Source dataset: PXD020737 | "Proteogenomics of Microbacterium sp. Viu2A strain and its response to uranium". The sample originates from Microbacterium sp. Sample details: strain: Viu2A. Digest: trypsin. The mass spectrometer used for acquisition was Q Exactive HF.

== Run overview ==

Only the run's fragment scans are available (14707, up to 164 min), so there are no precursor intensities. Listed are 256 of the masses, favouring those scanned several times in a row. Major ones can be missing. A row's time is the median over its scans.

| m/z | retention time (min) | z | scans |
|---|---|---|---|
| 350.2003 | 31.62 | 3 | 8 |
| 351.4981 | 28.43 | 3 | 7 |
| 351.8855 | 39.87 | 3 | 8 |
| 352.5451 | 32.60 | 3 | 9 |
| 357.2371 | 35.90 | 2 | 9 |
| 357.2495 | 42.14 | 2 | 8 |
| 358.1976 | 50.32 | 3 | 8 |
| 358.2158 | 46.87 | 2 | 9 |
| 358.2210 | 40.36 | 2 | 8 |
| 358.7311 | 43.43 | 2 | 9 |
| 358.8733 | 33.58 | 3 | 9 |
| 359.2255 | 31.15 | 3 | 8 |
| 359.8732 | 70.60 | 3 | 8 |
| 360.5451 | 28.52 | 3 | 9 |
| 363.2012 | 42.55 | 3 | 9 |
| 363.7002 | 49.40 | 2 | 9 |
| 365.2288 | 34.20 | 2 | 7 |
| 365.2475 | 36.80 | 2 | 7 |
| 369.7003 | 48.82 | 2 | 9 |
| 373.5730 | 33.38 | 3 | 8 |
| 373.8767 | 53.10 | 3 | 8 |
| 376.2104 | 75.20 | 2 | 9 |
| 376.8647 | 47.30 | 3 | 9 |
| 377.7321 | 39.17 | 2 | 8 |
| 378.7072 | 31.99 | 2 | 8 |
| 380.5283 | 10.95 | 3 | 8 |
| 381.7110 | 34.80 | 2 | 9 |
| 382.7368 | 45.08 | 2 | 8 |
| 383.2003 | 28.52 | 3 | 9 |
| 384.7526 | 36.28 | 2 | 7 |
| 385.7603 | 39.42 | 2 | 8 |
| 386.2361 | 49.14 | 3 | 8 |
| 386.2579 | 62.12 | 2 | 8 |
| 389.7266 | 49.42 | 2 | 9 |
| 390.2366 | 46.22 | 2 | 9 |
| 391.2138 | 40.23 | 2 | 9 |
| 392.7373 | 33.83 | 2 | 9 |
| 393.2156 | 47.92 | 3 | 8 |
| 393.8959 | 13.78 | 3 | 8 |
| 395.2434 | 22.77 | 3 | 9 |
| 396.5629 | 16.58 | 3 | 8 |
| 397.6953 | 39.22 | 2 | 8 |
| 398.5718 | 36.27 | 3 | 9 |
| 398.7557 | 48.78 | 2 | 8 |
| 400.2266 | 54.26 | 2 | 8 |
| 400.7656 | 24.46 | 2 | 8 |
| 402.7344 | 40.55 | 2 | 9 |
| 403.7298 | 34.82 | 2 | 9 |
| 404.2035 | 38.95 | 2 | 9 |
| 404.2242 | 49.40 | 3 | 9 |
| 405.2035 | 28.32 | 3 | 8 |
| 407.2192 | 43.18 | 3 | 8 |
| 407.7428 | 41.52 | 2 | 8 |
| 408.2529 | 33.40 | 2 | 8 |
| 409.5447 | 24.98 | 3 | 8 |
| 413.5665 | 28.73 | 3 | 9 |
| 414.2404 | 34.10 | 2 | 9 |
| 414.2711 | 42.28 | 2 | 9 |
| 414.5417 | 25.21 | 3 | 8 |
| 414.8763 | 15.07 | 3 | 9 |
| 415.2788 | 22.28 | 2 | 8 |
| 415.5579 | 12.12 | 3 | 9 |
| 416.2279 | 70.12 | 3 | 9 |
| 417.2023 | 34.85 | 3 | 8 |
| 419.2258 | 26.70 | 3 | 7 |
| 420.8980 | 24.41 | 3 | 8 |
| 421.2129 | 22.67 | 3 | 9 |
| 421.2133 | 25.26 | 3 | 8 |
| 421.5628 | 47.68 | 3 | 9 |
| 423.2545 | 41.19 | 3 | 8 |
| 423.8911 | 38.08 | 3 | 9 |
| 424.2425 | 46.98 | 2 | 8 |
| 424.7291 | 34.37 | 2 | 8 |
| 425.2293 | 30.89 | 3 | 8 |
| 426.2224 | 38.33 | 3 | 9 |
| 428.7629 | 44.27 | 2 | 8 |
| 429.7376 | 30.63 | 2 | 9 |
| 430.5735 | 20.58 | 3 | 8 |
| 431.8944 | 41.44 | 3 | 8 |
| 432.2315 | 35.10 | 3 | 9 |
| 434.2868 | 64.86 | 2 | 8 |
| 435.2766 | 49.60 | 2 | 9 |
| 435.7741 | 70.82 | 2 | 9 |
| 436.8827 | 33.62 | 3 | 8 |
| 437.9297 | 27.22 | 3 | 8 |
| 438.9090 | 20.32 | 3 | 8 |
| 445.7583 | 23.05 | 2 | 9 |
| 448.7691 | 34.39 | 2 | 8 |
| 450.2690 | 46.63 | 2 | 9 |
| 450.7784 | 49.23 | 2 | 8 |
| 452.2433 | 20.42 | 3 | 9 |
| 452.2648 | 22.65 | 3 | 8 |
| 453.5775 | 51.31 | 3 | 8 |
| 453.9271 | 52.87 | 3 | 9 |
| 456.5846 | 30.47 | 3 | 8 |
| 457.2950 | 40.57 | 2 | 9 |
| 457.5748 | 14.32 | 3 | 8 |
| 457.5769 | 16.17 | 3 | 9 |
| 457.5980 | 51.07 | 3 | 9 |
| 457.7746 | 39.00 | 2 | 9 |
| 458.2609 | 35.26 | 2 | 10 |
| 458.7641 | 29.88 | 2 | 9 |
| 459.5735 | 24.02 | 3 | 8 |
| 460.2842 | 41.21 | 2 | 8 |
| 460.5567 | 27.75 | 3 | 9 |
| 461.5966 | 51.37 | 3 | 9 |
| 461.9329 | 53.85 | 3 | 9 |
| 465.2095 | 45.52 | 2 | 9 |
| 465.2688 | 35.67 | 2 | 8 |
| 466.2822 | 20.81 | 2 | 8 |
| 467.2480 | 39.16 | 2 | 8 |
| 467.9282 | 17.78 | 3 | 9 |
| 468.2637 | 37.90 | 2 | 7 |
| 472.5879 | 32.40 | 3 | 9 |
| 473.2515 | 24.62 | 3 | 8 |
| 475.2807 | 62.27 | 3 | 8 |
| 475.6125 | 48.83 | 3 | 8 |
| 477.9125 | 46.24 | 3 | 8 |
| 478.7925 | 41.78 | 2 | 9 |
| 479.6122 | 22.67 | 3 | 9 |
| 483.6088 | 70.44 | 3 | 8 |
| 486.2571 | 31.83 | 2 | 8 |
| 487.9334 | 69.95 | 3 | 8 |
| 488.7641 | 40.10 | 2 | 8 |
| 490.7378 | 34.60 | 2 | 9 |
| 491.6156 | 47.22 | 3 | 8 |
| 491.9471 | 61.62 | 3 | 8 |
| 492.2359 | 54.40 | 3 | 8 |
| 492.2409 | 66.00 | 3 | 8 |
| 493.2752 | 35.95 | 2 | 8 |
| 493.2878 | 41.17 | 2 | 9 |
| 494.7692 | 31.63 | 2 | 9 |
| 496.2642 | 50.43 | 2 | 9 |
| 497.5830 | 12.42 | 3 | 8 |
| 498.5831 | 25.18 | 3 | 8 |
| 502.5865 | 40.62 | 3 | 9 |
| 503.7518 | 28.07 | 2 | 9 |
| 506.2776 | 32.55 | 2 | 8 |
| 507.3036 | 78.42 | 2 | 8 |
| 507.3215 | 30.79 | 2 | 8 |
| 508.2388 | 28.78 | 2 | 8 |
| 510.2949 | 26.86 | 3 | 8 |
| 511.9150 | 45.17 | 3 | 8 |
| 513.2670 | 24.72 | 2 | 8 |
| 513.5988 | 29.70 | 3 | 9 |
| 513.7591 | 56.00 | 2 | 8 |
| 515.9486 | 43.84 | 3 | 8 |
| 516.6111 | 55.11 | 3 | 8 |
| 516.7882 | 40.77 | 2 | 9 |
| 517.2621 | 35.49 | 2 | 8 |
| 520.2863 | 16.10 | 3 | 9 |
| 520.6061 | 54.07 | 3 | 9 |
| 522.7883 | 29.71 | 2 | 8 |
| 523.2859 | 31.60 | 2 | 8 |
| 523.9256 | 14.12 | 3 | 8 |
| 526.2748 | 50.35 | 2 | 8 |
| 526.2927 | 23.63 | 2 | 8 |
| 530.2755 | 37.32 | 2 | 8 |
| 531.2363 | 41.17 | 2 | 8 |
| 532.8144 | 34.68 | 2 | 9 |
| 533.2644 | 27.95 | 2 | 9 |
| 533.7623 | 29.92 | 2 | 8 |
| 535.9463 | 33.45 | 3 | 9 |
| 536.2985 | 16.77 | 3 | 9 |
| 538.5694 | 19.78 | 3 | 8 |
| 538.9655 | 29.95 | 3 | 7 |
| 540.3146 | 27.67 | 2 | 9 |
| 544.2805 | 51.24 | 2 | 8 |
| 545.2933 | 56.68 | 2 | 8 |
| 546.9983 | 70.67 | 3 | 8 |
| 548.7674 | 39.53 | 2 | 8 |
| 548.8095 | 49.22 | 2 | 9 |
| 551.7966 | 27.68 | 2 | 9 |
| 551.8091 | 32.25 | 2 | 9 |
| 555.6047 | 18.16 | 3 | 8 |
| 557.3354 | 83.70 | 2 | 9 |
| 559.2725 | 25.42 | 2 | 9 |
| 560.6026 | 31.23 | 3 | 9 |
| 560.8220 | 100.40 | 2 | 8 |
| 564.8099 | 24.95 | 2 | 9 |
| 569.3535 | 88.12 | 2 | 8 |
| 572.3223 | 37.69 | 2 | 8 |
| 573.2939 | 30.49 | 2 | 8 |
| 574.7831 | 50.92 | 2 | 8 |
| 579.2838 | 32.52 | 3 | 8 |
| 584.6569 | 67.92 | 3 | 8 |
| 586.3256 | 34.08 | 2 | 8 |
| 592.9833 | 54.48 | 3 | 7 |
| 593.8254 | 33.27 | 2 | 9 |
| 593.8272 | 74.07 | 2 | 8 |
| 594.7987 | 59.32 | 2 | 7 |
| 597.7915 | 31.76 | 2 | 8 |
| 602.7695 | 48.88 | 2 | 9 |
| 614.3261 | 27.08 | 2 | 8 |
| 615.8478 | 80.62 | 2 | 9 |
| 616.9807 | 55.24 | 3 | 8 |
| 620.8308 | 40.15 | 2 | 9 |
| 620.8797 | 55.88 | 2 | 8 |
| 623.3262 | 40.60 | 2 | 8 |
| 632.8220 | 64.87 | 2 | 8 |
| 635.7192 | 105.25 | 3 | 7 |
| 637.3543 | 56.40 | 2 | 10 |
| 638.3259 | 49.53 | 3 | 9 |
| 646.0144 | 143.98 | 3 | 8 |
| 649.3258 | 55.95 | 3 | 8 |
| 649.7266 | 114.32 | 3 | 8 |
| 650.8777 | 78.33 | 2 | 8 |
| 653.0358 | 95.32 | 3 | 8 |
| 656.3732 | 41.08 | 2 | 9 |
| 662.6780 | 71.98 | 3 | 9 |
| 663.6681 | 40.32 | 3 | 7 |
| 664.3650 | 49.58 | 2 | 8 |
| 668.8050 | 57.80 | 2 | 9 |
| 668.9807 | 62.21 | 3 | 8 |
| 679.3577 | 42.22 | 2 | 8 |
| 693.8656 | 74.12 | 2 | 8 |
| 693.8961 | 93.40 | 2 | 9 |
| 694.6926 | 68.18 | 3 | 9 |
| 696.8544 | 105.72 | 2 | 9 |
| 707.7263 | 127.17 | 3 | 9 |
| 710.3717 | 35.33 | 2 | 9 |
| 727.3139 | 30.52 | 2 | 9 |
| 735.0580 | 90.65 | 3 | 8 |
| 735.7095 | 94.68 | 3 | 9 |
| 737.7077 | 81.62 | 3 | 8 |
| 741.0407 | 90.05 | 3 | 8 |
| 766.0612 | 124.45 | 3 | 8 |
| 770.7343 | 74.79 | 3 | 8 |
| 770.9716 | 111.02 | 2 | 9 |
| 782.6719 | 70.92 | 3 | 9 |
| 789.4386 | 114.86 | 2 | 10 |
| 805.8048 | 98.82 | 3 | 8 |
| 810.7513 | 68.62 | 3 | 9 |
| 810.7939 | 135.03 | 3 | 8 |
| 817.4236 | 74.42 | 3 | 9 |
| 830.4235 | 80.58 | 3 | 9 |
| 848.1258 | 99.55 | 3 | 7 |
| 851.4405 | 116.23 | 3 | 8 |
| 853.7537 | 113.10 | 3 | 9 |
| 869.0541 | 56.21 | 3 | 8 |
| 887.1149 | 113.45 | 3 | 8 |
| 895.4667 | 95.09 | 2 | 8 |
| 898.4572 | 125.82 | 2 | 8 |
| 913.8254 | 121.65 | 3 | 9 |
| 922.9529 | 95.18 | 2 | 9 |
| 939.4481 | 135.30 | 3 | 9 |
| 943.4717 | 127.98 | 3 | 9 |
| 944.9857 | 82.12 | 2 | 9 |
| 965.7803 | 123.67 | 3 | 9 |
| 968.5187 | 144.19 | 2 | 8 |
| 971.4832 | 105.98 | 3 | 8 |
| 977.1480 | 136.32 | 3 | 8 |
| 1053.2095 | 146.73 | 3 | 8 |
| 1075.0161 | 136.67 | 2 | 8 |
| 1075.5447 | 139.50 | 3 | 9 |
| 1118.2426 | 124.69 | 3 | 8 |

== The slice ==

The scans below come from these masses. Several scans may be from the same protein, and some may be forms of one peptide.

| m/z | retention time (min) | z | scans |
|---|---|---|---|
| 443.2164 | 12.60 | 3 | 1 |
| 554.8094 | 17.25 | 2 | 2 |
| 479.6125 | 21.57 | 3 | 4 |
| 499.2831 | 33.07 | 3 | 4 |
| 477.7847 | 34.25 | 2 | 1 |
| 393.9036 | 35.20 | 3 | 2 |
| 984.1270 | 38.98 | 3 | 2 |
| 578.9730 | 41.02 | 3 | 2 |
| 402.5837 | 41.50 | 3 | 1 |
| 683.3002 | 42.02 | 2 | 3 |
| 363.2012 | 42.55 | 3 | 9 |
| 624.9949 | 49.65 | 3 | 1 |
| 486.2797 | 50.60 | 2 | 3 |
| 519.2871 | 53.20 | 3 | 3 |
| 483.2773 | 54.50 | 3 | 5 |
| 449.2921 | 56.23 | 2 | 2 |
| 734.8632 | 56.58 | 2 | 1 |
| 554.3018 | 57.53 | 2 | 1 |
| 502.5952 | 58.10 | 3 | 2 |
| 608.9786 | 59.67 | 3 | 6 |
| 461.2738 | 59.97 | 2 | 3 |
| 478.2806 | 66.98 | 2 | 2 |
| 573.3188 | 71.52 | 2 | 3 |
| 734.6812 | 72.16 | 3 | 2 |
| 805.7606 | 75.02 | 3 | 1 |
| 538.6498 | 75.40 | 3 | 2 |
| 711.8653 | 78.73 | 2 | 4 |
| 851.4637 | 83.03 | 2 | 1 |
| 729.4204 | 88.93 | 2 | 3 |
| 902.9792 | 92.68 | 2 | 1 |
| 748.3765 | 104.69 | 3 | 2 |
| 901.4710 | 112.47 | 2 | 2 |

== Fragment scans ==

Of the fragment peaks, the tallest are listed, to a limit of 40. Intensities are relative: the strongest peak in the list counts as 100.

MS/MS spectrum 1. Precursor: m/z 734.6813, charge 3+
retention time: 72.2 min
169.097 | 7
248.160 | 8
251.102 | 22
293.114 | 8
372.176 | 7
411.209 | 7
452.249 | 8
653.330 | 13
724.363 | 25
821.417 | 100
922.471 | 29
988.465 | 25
Peak identities: internal PA = 169.10, y2 = 248.16, internal YE = 293.11, internal ELE = 372.18, y8++ = 411.21, y4 = 452.25, y6 = 653.33, y7 = 724.36, y8 = 821.42, y9 = 922.47, b8 = 988.47
Likeliest peptide: MKELEELDYETPANSGFTK (confidence 0.90)

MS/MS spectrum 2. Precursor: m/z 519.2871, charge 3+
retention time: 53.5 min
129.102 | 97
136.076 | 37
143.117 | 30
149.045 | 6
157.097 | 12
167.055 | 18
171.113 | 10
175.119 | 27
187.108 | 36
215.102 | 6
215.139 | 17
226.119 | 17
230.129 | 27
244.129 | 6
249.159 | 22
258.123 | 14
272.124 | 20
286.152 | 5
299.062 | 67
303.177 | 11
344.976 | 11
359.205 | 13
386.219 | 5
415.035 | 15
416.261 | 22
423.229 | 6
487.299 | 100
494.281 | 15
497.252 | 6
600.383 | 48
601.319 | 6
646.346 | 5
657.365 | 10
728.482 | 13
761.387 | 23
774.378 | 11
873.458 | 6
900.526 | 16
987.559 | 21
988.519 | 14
Peak identities: y1 = 175.12, a2 = 215.14, y3 = 359.21, y12++ = 657.37
Likeliest peptide: LEAERVDITAVPSR (confidence 0.60)

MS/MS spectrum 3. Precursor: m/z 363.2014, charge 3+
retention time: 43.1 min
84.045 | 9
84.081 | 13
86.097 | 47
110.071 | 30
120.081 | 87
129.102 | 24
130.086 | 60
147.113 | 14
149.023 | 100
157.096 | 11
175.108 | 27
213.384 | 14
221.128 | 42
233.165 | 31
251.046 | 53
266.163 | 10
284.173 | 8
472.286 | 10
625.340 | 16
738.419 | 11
Peak identities: imm. K-NH3 = 84.08, imm. L/I = 86.10, imm. H = 110.07, imm. F = 120.08, y1-H2O = 129.10, y1-NH3 = 130.09, y1 = 147.11, a2 = 175.11, y2-H2O = 266.16, y2 = 284.17, y5 = 625.34, y6 = 738.42
Likeliest peptide: TTFLNNLHK (confidence 0.99)

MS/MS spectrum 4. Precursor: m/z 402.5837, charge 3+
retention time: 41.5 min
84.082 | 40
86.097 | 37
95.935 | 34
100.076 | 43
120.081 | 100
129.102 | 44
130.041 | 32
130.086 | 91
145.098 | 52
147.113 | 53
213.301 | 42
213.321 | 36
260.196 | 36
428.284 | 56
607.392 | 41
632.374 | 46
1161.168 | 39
Peak identities: imm. K-NH3 = 84.08, imm. L/I = 86.10, imm. F = 120.08, y1-H2O = 129.10, y1-NH3 = 130.09, y1 = 147.11, y2 = 260.20, y5 = 607.39
Likeliest peptide: RKQSVTVFLK (confidence 0.90)

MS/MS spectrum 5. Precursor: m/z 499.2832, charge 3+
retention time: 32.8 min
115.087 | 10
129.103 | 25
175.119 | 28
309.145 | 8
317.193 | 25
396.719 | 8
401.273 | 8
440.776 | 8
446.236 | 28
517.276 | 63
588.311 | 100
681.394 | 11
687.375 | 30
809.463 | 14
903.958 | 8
Peak identities: y1 = 175.12, y3 = 317.19, b7-NH3++ = 396.72, y4 = 446.24, y5 = 517.28, y6 = 588.31, y7 = 687.38, b7 = 809.46
Likeliest peptide: KLRPGEQVAAEAAR (confidence 0.99)

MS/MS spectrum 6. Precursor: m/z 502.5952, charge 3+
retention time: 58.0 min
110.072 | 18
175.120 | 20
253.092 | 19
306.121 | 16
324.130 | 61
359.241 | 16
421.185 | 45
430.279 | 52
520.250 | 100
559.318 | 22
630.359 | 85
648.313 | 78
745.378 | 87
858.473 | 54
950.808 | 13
Peak identities: imm. H = 110.07, y1 = 175.12, b2 = 253.09, b3-H2O = 306.12, b3 = 324.13, y3 = 359.24, b4 = 421.19, y4 = 430.28, b5 = 520.25, y5 = 559.32, y6 = 630.36, b6 = 648.31, y7 = 745.38, y8 = 858.47
Likeliest peptide: HDAPVQIDAEALAR (confidence 0.99)

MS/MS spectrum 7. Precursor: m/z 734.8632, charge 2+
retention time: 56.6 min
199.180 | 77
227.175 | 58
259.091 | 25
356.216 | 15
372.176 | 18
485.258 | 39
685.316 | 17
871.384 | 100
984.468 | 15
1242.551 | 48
Peak identities: a2 = 199.18, b2 = 227.18, internal EE = 259.09, b3 = 356.22, internal LEE = 372.18, b4 = 485.26, y7 = 685.32, y9 = 871.38, y10 = 984.47, y12 = 1242.55
Likeliest peptide: ILEEIGESGYGSSK (confidence 0.90)

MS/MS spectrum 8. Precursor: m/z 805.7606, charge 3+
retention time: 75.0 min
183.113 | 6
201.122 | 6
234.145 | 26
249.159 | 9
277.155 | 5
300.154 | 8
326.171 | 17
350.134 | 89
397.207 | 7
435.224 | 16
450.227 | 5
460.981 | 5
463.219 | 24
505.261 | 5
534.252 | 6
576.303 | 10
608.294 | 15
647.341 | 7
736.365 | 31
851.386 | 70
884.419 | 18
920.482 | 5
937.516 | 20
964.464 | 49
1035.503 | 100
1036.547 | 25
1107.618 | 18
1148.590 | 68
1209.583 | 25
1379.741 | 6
Peak identities: a2 = 201.12, y2 = 234.15, internal PLD = 326.17, y3 = 397.21, b8 = 884.42, y8-NH3 = 920.48, y8 = 937.52, b9-NH3 = 964.46, y19++ = 1036.55, y10 = 1107.62, b11 = 1209.58
Likeliest peptide: IDDNGNRVPLDVAVGDRVLYSK (confidence 0.90)
Likely interfering peptide: ADYILAIDQGTTSSR, charge 2, m/z 805.91; its peaks: b3 = 350.13, y4 = 450.23, b4 = 463.22, b5 = 576.30, y6 = 608.29, b6 = 647.34, y8 = 851.39, y10 = 1035.50, y11 = 1148.59

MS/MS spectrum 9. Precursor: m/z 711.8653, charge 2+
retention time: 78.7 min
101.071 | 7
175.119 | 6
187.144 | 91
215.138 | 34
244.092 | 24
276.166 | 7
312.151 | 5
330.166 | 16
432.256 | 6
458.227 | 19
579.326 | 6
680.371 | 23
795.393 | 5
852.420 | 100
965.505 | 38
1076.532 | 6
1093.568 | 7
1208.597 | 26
Peak identities: imm. Q = 101.07, y1 = 175.12, a2 = 187.14, b2 = 215.14, internal DQ = 244.09, y2 = 276.17, b3-H2O = 312.15, b3 = 330.17, y4 = 432.26, b4 = 458.23, y5 = 579.33, y6 = 680.37, y7 = 795.39, y8 = 852.42, y9 = 965.51, y10-NH3 = 1076.53, y10 = 1093.57, y11 = 1208.60
Likeliest peptide: TLDQIGDTFGVTR (confidence 0.99)

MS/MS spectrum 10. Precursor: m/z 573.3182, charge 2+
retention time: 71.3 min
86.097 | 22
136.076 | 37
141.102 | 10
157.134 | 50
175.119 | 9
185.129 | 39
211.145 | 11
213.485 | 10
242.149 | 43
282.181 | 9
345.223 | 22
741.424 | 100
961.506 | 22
Peak identities: imm. L/I = 86.10, imm. Y = 136.08, a2 = 157.13, y1 = 175.12, b2 = 185.13, internal PL = 211.15, b3 = 242.15, internal PLA = 282.18, y3 = 345.22, y7 = 741.42, y9 = 961.51
Likeliest peptide: ALGYPLADAVR (confidence 0.99)

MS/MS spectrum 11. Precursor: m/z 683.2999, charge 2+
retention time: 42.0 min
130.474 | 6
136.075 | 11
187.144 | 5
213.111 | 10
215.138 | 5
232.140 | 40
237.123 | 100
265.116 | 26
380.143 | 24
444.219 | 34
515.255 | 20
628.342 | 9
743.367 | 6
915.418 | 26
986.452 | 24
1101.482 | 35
Peak identities: imm. Y = 136.08, y2 = 232.14, a2 = 237.12, b2 = 265.12, b3 = 380.14, y4 = 444.22, y5 = 515.26, y6 = 628.34, y7 = 743.37, y9 = 915.42, y10 = 986.45, y11 = 1101.48
Likeliest peptide: TYDAGDDLAPDGR (confidence 0.99)

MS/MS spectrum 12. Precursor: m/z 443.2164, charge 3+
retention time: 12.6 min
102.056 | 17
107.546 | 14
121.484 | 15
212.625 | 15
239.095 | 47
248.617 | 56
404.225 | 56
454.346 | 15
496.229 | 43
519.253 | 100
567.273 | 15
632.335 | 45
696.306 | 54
Peak identities: imm. E = 102.06, b4++ = 248.62, y3 = 404.23, b4 = 496.23, y4 = 519.25, y5 = 632.34, b6 = 696.31
Likeliest peptide: SRHDAELDQTR (confidence 0.99)

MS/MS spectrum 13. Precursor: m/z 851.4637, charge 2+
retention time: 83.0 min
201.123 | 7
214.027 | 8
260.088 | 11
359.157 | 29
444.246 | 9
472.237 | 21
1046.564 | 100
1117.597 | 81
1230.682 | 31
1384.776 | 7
Peak identities: b2 = 201.12, internal SGD = 260.09, internal SGDV = 359.16, a5 = 444.25, b5 = 472.24, y8 = 1046.56, y9 = 1117.60, y10 = 1230.68
Likeliest peptide: ISGDVIAPYQQEIIR (confidence 0.90)

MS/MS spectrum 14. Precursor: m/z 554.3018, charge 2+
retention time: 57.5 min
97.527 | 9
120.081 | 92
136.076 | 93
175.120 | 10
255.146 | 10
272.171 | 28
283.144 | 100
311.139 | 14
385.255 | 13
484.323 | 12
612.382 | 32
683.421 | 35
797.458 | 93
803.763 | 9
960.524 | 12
Peak identities: imm. F = 120.08, imm. Y = 136.08, y1 = 175.12, y2-NH3 = 255.15, y2 = 272.17, a2 = 283.14, b2 = 311.14, y3 = 385.26, y4 = 484.32, y5 = 612.38, y6 = 683.42, y7 = 797.46, y8 = 960.52
Likeliest peptide: FYNAQVLPR (confidence 0.99)

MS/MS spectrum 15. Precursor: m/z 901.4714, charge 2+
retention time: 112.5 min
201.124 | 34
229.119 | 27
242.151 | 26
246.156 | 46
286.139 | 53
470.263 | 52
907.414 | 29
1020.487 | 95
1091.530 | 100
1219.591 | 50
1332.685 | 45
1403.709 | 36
Peak identities: a2 = 201.12, b2 = 229.12, internal LQ = 242.15, y2 = 246.16, b3 = 286.14, b5 = 470.26, y8 = 907.41, y9 = 1020.49, y10 = 1091.53, y11 = 1219.59, y12 = 1332.69, y13 = 1403.71
Likeliest peptide: DLGLALQAIEQTSTDAR (confidence 0.99)

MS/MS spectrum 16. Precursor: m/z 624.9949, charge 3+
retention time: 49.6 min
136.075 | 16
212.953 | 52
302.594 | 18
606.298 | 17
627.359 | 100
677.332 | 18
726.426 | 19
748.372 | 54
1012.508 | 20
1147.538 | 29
Peak identities: imm. Y = 136.08, b6 = 606.30, y5 = 627.36, b7 = 677.33, y6 = 726.43, b8 = 748.37, y9 = 1012.51, b12 = 1147.54
Likeliest peptide: ARGYSAAAINGDVPQVQR (confidence 0.90)

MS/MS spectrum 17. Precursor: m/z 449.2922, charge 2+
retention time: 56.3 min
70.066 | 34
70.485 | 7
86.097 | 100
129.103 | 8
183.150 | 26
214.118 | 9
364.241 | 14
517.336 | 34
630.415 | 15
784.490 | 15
Peak identities: imm. P = 70.07, imm. L/I = 86.10, y1-H2O = 129.10, y7++ = 364.24, y5 = 517.34, y6 = 630.42, y8 = 784.49
Likeliest peptide: IGPLTVVAK (confidence 0.99)

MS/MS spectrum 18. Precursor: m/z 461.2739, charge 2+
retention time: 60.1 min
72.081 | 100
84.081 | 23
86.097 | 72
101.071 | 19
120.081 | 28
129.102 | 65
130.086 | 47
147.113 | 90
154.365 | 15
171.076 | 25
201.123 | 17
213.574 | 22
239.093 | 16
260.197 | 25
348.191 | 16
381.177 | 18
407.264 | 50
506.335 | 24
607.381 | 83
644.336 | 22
Relative to scan 4, the neutral mass is about 284.20 Da lighter. The peaks in common include scan 4's y1, y2 and y5.
Peak identities: imm. V = 72.08, imm. K-NH3 = 84.08, imm. L/I = 86.10, a1 = 101.07, imm. F = 120.08, y1-H2O = 129.10, y1-NH3 = 130.09, y1 = 147.11, internal VT = 201.12, y2 = 260.20, internal TVF = 348.19, y3 = 407.26, y4 = 506.34, y5 = 607.38, b6-H2O = 644.34
Likeliest peptide: QSVTVFLK (confidence 0.99)

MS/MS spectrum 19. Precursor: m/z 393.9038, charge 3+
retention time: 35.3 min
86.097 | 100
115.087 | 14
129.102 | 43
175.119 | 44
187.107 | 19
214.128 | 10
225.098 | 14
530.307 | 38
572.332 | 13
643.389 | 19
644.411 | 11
Peak identities: imm. L/I = 86.10, y1 = 175.12, internal SH = 225.10, y5 = 530.31, y6 = 643.39
Likeliest peptide: AKSHLLGANLR (confidence 0.90)

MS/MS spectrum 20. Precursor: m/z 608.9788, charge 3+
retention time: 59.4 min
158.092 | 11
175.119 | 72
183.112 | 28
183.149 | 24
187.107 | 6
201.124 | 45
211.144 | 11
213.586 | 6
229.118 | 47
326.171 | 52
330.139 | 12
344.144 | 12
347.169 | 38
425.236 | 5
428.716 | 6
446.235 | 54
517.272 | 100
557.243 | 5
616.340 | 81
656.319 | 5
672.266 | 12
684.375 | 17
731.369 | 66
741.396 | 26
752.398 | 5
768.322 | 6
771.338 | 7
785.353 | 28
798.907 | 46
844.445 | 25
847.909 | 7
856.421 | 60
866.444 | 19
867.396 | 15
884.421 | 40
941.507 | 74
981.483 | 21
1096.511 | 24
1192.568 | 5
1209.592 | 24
Against scan 8, the neutral mass is about 590.35 Da lighter. The peaks in common include scan 8's b8 and b11. Shifted by that mass: scan 8's y8 to 347.17 (y3 here), y10 to 517.27 (y5 here).
Peak identities: y1-NH3 = 158.09, y1 = 175.12, internal PL-CO = 183.15, a2 = 201.12, internal PL = 211.14, b2 = 229.12, internal PLD = 326.17, y3-NH3 = 330.14, b3 = 344.14, y3 = 347.17, internal VPLD = 425.24, y4 = 446.24, y5 = 517.27, y6 = 616.34, y13++ = 684.38, y7 = 731.37, y14++ = 741.40, b7-NH3 = 768.32, b7 = 785.35, y15++ = 798.91, y8 = 844.45, y16-NH3++ = 847.91, y16++ = 856.42, b8-NH3 = 867.40, b8 = 884.42, y9 = 941.51, b9 = 981.48, b11-NH3 = 1192.57, b11 = 1209.59
Likeliest peptide: IDDNGNRVPLDVAVGDR (confidence 0.99)

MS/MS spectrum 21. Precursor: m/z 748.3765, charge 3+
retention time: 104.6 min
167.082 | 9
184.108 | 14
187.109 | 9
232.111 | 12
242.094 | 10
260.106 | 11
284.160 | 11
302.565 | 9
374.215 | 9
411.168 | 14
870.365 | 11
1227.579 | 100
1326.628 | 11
Peak identities: internal VS = 187.11, a2 = 232.11, b2-H2O = 242.09, b2 = 260.11, y3 = 374.22, y7 = 870.37, y10 = 1227.58, y11 = 1326.63
Likeliest peptide: QMVSVATSLVPFLEHDDAQR (confidence 0.90)

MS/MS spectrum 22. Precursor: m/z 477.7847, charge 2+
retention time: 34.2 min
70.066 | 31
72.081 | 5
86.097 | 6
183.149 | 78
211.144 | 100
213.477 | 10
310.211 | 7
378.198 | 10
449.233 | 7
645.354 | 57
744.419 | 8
Peak identities: imm. P = 70.07, imm. V = 72.08, imm. L/I = 86.10, a2 = 183.15, b2 = 211.14, b3 = 310.21, y4 = 378.20, y5 = 449.23, y7 = 645.35, y8 = 744.42
Likeliest peptide: PIVPVASSGK (confidence 0.90)

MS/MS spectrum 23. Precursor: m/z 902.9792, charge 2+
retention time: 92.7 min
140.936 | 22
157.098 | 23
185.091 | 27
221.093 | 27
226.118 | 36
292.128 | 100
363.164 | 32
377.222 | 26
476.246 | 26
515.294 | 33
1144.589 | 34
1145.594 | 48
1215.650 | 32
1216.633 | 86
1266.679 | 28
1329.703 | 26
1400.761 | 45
Peak identities: internal VG = 157.10, b2 = 221.09, b3 = 292.13, b5 = 476.25, y5 = 515.29, y11 = 1145.59, y12 = 1216.63, y13 = 1329.70, y14 = 1400.76
Likeliest peptide: YGAIALASSLDQ(+0.98)VGPVSR (confidence 0.80)

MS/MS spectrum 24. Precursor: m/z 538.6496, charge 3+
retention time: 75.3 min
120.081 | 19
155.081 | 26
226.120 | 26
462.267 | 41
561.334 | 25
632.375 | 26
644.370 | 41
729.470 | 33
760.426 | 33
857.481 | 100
Peak identities: internal PG = 155.08, y4 = 462.27, y5 = 561.33, y6 = 632.38, b6 = 644.37, y8 = 760.43, y9 = 857.48
Likeliest peptide: RSLLSSIPGAAVTSVR (confidence 0.90)

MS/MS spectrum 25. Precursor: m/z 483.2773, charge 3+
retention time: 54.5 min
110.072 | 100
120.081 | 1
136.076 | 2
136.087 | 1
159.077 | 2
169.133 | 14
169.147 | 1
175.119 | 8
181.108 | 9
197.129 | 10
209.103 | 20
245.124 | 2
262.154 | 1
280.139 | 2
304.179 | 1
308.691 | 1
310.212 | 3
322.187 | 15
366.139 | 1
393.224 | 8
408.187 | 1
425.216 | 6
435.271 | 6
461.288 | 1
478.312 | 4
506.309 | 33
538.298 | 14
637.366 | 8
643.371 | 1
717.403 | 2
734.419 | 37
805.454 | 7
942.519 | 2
Peak identities: imm. H = 110.07, imm. Y = 136.08, internal PV-CO = 169.13, y1 = 175.12, a2 = 181.11, internal PV = 197.13, b2 = 209.10, y2-NH3 = 245.12, y2 = 262.15, internal AHA = 280.14, b3-H2O = 304.18, internal PVL = 310.21, b3 = 322.19, internal LAHA = 393.22, y3-NH3 = 408.19, y3 = 425.22, b4 = 435.27, a5 = 478.31, b5 = 506.31, y4 = 538.30, y5 = 637.37, b6 = 643.37, y6 = 734.42, y7 = 805.45, y8 = 942.52
Likeliest peptide: HAILAHAPVLYSR (confidence 0.99)

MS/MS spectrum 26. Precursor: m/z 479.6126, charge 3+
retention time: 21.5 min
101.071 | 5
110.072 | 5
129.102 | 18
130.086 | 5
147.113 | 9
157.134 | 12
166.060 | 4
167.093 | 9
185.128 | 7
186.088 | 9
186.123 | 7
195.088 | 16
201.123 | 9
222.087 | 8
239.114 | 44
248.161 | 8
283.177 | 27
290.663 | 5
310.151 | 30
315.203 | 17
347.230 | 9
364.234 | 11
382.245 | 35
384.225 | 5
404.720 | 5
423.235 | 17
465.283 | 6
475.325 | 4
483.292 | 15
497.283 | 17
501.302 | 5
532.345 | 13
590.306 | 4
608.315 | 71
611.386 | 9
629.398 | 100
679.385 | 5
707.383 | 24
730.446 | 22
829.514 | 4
Peak identities: imm. Q = 101.07, imm. H = 110.07, y1-H2O = 129.10, y1-NH3 = 130.09, y1 = 147.11, internal AI-CO = 157.13, internal AI = 185.13, internal GQ = 186.09, internal GK = 186.12, internal VT = 201.12, b2 = 239.11, y2 = 248.16, internal PGK = 283.18, b3 = 310.15, y6++ = 315.20, y3 = 347.23, internal PGKV = 382.25, internal TPGK = 384.23, b8++ = 404.72, b4 = 423.24, y4 = 475.33, internal PGKVT = 483.29, y5 = 532.35, b6-H2O = 590.31, b6 = 608.32, y6-H2O = 611.39, y6 = 629.40, a7 = 679.39, b7 = 707.38, y7 = 730.45, y8 = 829.51
Likeliest peptide: THAIGQVTPGKVTK (confidence 0.99)

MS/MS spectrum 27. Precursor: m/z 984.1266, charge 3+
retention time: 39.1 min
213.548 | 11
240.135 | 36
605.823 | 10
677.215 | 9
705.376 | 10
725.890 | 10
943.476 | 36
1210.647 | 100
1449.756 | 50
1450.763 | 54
Peak identities: internal APA = 240.14, y12++ = 605.82, y7 = 705.38, y9 = 943.48, y12 = 1210.65, y15 = 1449.76, y15 iso1 = 1450.76
Likeliest peptide: GNGGNGNSNGNGQSQSAPAAPAVTHSITEGAK (confidence 0.60)

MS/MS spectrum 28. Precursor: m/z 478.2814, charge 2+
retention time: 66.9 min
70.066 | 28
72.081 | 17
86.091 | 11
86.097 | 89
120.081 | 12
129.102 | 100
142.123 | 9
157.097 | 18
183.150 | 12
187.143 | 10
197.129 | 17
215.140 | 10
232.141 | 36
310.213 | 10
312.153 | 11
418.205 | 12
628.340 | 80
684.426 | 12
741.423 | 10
Peak identities: imm. P = 70.07, imm. L/I = 86.10, a2 = 187.14, b2-H2O = 197.13, b2 = 215.14, y2 = 232.14, b3-H2O = 310.21, y4 = 418.21, y6 = 628.34, y7 = 741.42
Likeliest peptide: LTLPLADGR (confidence 0.99)

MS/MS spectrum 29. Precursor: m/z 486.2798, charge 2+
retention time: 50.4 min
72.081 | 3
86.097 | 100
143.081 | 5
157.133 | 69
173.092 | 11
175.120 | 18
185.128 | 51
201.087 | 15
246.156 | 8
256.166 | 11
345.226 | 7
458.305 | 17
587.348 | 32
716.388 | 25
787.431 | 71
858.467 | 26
Peak identities: imm. V = 72.08, imm. L/I = 86.10, internal AA = 143.08, a2 = 157.13, internal AE-CO = 173.09, y1 = 175.12, b2 = 185.13, internal AE = 201.09, y2 = 246.16, b3 = 256.17, y3 = 345.23, y4 = 458.31, y5 = 587.35, y6 = 716.39, y7 = 787.43, y8 = 858.47
Likeliest peptide: LAAEELVAR (confidence 0.99)

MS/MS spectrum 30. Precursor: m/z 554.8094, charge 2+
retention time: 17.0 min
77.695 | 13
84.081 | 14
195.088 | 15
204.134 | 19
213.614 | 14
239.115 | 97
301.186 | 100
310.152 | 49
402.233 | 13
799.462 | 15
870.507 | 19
Against scan 26, this peptide measures about 328.21 Da lighter. Shared peaks include scan 26's b2 and b3. Shifted by that mass: that scan's y5 to 204.13 (y2 here), y6 to 301.19 (y3 here), y7 to 402.23 (y4 here).
Peak identities: imm. K-NH3 = 84.08, y2 = 204.13, b2 = 239.12, y3 = 301.19, b3 = 310.15, y4 = 402.23, y8 = 799.46, y9 = 870.51
Likeliest peptide: THAIGQVTPGK (confidence 0.99)

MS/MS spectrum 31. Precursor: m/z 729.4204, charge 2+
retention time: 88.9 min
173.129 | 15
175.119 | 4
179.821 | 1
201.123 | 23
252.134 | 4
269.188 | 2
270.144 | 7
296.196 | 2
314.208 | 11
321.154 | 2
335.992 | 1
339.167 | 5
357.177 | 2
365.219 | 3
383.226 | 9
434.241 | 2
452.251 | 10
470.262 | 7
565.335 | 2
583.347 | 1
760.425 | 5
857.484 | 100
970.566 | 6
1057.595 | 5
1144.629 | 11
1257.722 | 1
Peak identities: a2 = 173.13, y1 = 175.12, b2 = 201.12, b3-H2O = 296.20, b3 = 314.21, b4-H2O = 383.23, b5-H2O = 470.26, b6-H2O = 583.35, y8 = 760.43, y9 = 857.48, y10 = 970.57, y11 = 1057.60, y12 = 1144.63, y13 = 1257.72
Likeliest peptide: SLLSSIPGAAVTSVR (confidence 0.99)

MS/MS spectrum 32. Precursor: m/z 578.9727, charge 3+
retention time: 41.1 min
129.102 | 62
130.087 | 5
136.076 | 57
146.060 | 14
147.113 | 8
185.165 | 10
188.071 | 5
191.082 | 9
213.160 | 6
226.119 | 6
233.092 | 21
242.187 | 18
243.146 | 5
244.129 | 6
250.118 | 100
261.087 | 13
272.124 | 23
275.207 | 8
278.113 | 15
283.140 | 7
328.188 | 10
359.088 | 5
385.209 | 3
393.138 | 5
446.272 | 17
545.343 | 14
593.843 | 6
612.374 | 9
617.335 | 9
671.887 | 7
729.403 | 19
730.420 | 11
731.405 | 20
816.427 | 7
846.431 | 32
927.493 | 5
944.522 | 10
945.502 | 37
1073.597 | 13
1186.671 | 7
Peak identities: y1-H2O = 129.10, y1-NH3 = 130.09, imm. Y = 136.08, y1 = 147.11, internal VL-CO = 185.17, internal VL = 213.16, internal LK = 242.19, internal NK = 243.15, a2 = 250.12, b2-NH3 = 261.09, internal DGV = 272.12, y2 = 275.21, b2 = 278.11, internal DGVL = 385.21, b3 = 393.14, y4 = 446.27, y5 = 545.34, y11++ = 593.84, y13++ = 671.89, y14++ = 729.40, y7 = 731.41, y8 = 846.43, y9-H2O = 927.49, y9 = 945.50, y10 = 1073.60, y11 = 1186.67
Likeliest peptide: NYDGVLKVDGEVGNKK (confidence 0.99)

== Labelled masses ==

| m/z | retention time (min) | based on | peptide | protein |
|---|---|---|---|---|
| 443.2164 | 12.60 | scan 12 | SRHDAELDQTR | Glycerol-3-phosphate dehydrogenase/oxidase (A0AAJ5SGR0) |
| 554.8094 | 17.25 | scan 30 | THAIGQVTPGK | rpsA |
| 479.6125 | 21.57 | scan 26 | THAIGQVTPGKVTK | rpsA |
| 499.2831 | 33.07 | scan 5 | KLRPGEQVAAEAAR | rpoB |
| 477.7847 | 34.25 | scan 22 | PIVPVASSGK | uvrA |
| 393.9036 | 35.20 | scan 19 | AKSHLLGANLR | RNA polymerase sigma factor (A0ACD4BAZ8) |
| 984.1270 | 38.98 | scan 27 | GNGGNGNSNGNGQSQSAPAAPAVTHSITEGAK (uncertain) | Ribonuclease E (A0AAD3X5V5), if the peptide is right |
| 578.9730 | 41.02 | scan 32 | NYDGVLKVDGEVGNKK | fbaA |
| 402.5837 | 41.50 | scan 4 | RKQSVTVFLK | rpoB |
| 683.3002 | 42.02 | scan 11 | TYDAGDDLAPDGR | ilvB |
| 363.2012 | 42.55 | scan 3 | TTFLNNLHK | rpsA |
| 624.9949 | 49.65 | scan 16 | ARGYSAAAINGDVPQVQR | deaD |
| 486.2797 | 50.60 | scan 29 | LAAEELVAR | ilvB |
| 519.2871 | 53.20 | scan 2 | LEAERVDITAVPSR (uncertain) | pheS, if the peptide is right |
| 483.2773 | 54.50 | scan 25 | HAILAHAPVLYSR | FAD-dependent oxidoreductase (A0ACD4B479) |
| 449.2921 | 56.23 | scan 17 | IGPLTVVAK | Dihydrolipoamide acetyltransferase component of pyruvate dehydrogenase complex (A0AAD3X6L9) |
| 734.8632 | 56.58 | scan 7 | ILEEIGESGYGSSK | parB |
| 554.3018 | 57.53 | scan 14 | FYNAQVLPR | Class I SAM-dependent methyltransferase (A0ACD4BAU7) |
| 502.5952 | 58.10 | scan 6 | HDAPVQIDAEALAR | hutH |
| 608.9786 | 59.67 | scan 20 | IDDNGNRVPLDVAVGDR | groES |
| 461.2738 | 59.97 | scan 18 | QSVTVFLK | rpoB |
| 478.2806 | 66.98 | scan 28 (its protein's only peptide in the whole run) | LTLPLADGR | Alpha/beta hydrolase (A0AAD3X457) (rests on one peptide) |
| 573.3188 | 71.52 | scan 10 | ALGYPLADAVR | murC |
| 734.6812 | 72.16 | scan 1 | MKELEELDYETPANSGFTK | rpsB |
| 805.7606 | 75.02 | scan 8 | IDDNGNRVPLDVAVGDRVLYSK | groES |
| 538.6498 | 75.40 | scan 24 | RSLLSSIPGAAVTSVR | DNA-directed RNA polymerase subunit alpha (A0ACD4B485) |
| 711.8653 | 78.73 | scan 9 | TLDQIGDTFGVTR | RNA polymerase sigma factor (A0ACD4BAZ8) |
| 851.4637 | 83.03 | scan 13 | ISGDVIAPYQQEIIR | ilvB |
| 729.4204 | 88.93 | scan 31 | SLLSSIPGAAVTSVR | DNA-directed RNA polymerase subunit alpha (A0ACD4B485) |
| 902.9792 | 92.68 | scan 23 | YGAIALASSLDQ(+0.98)VGPVSR (uncertain) | gatA, if the peptide is right |
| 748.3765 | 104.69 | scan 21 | QMVSVATSLVPFLEHDDAQR | rpoB |
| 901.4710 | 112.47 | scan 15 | DLGLALQAIEQTSTDAR | 3-hydroxyisobutyrate dehydrogenase (A0A4Y4B6D2) |

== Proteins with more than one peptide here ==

- Scans 3, 26 and 30: 3 peptides of 30S ribosomal protein S1 (rpsA, A0ACD4B9M4, Microbacterium maritypicum). These scans cover residues 202-210 and 292-305 of its 484 residues.
- Scans 4, 5, 18 and 21: 4 peptides of DNA-directed RNA polymerase subunit beta (rpoB, A0AAD3X169, Microbacterium maritypicum). These scans cover residues 218-227, 268-281 and 577-596 of its 1167 residues.
- Scans 8 and 20: 2 peptides of Co-chaperone GroES (groES, A0ACD4B8W6, Microbacterium maritypicum). These scans cover residues 50-71 of its 98 residues.
- Scans 9 and 19: 2 peptides of RNA polymerase sigma factor (NMQ05_08380, A0ACD4BAZ8, Microbacterium maritypicum). These scans cover residues 175-185 and 372-384 of its 412 residues.
- Scans 11, 13 and 29: 3 peptides of Acetolactate synthase I/II/III large subunit (ilvB, A0A4Y4B804, Microbacterium maritypicum). These scans cover residues 315-323, 344-356 and 532-546 of its 549 residues.
- Scans 24 and 31: 2 peptides of DNA-directed RNA polymerase subunit alpha (NMQ05_14460, A0ACD4B485, Microbacterium maritypicum). These scans cover residues 40-55 of its 329 residues.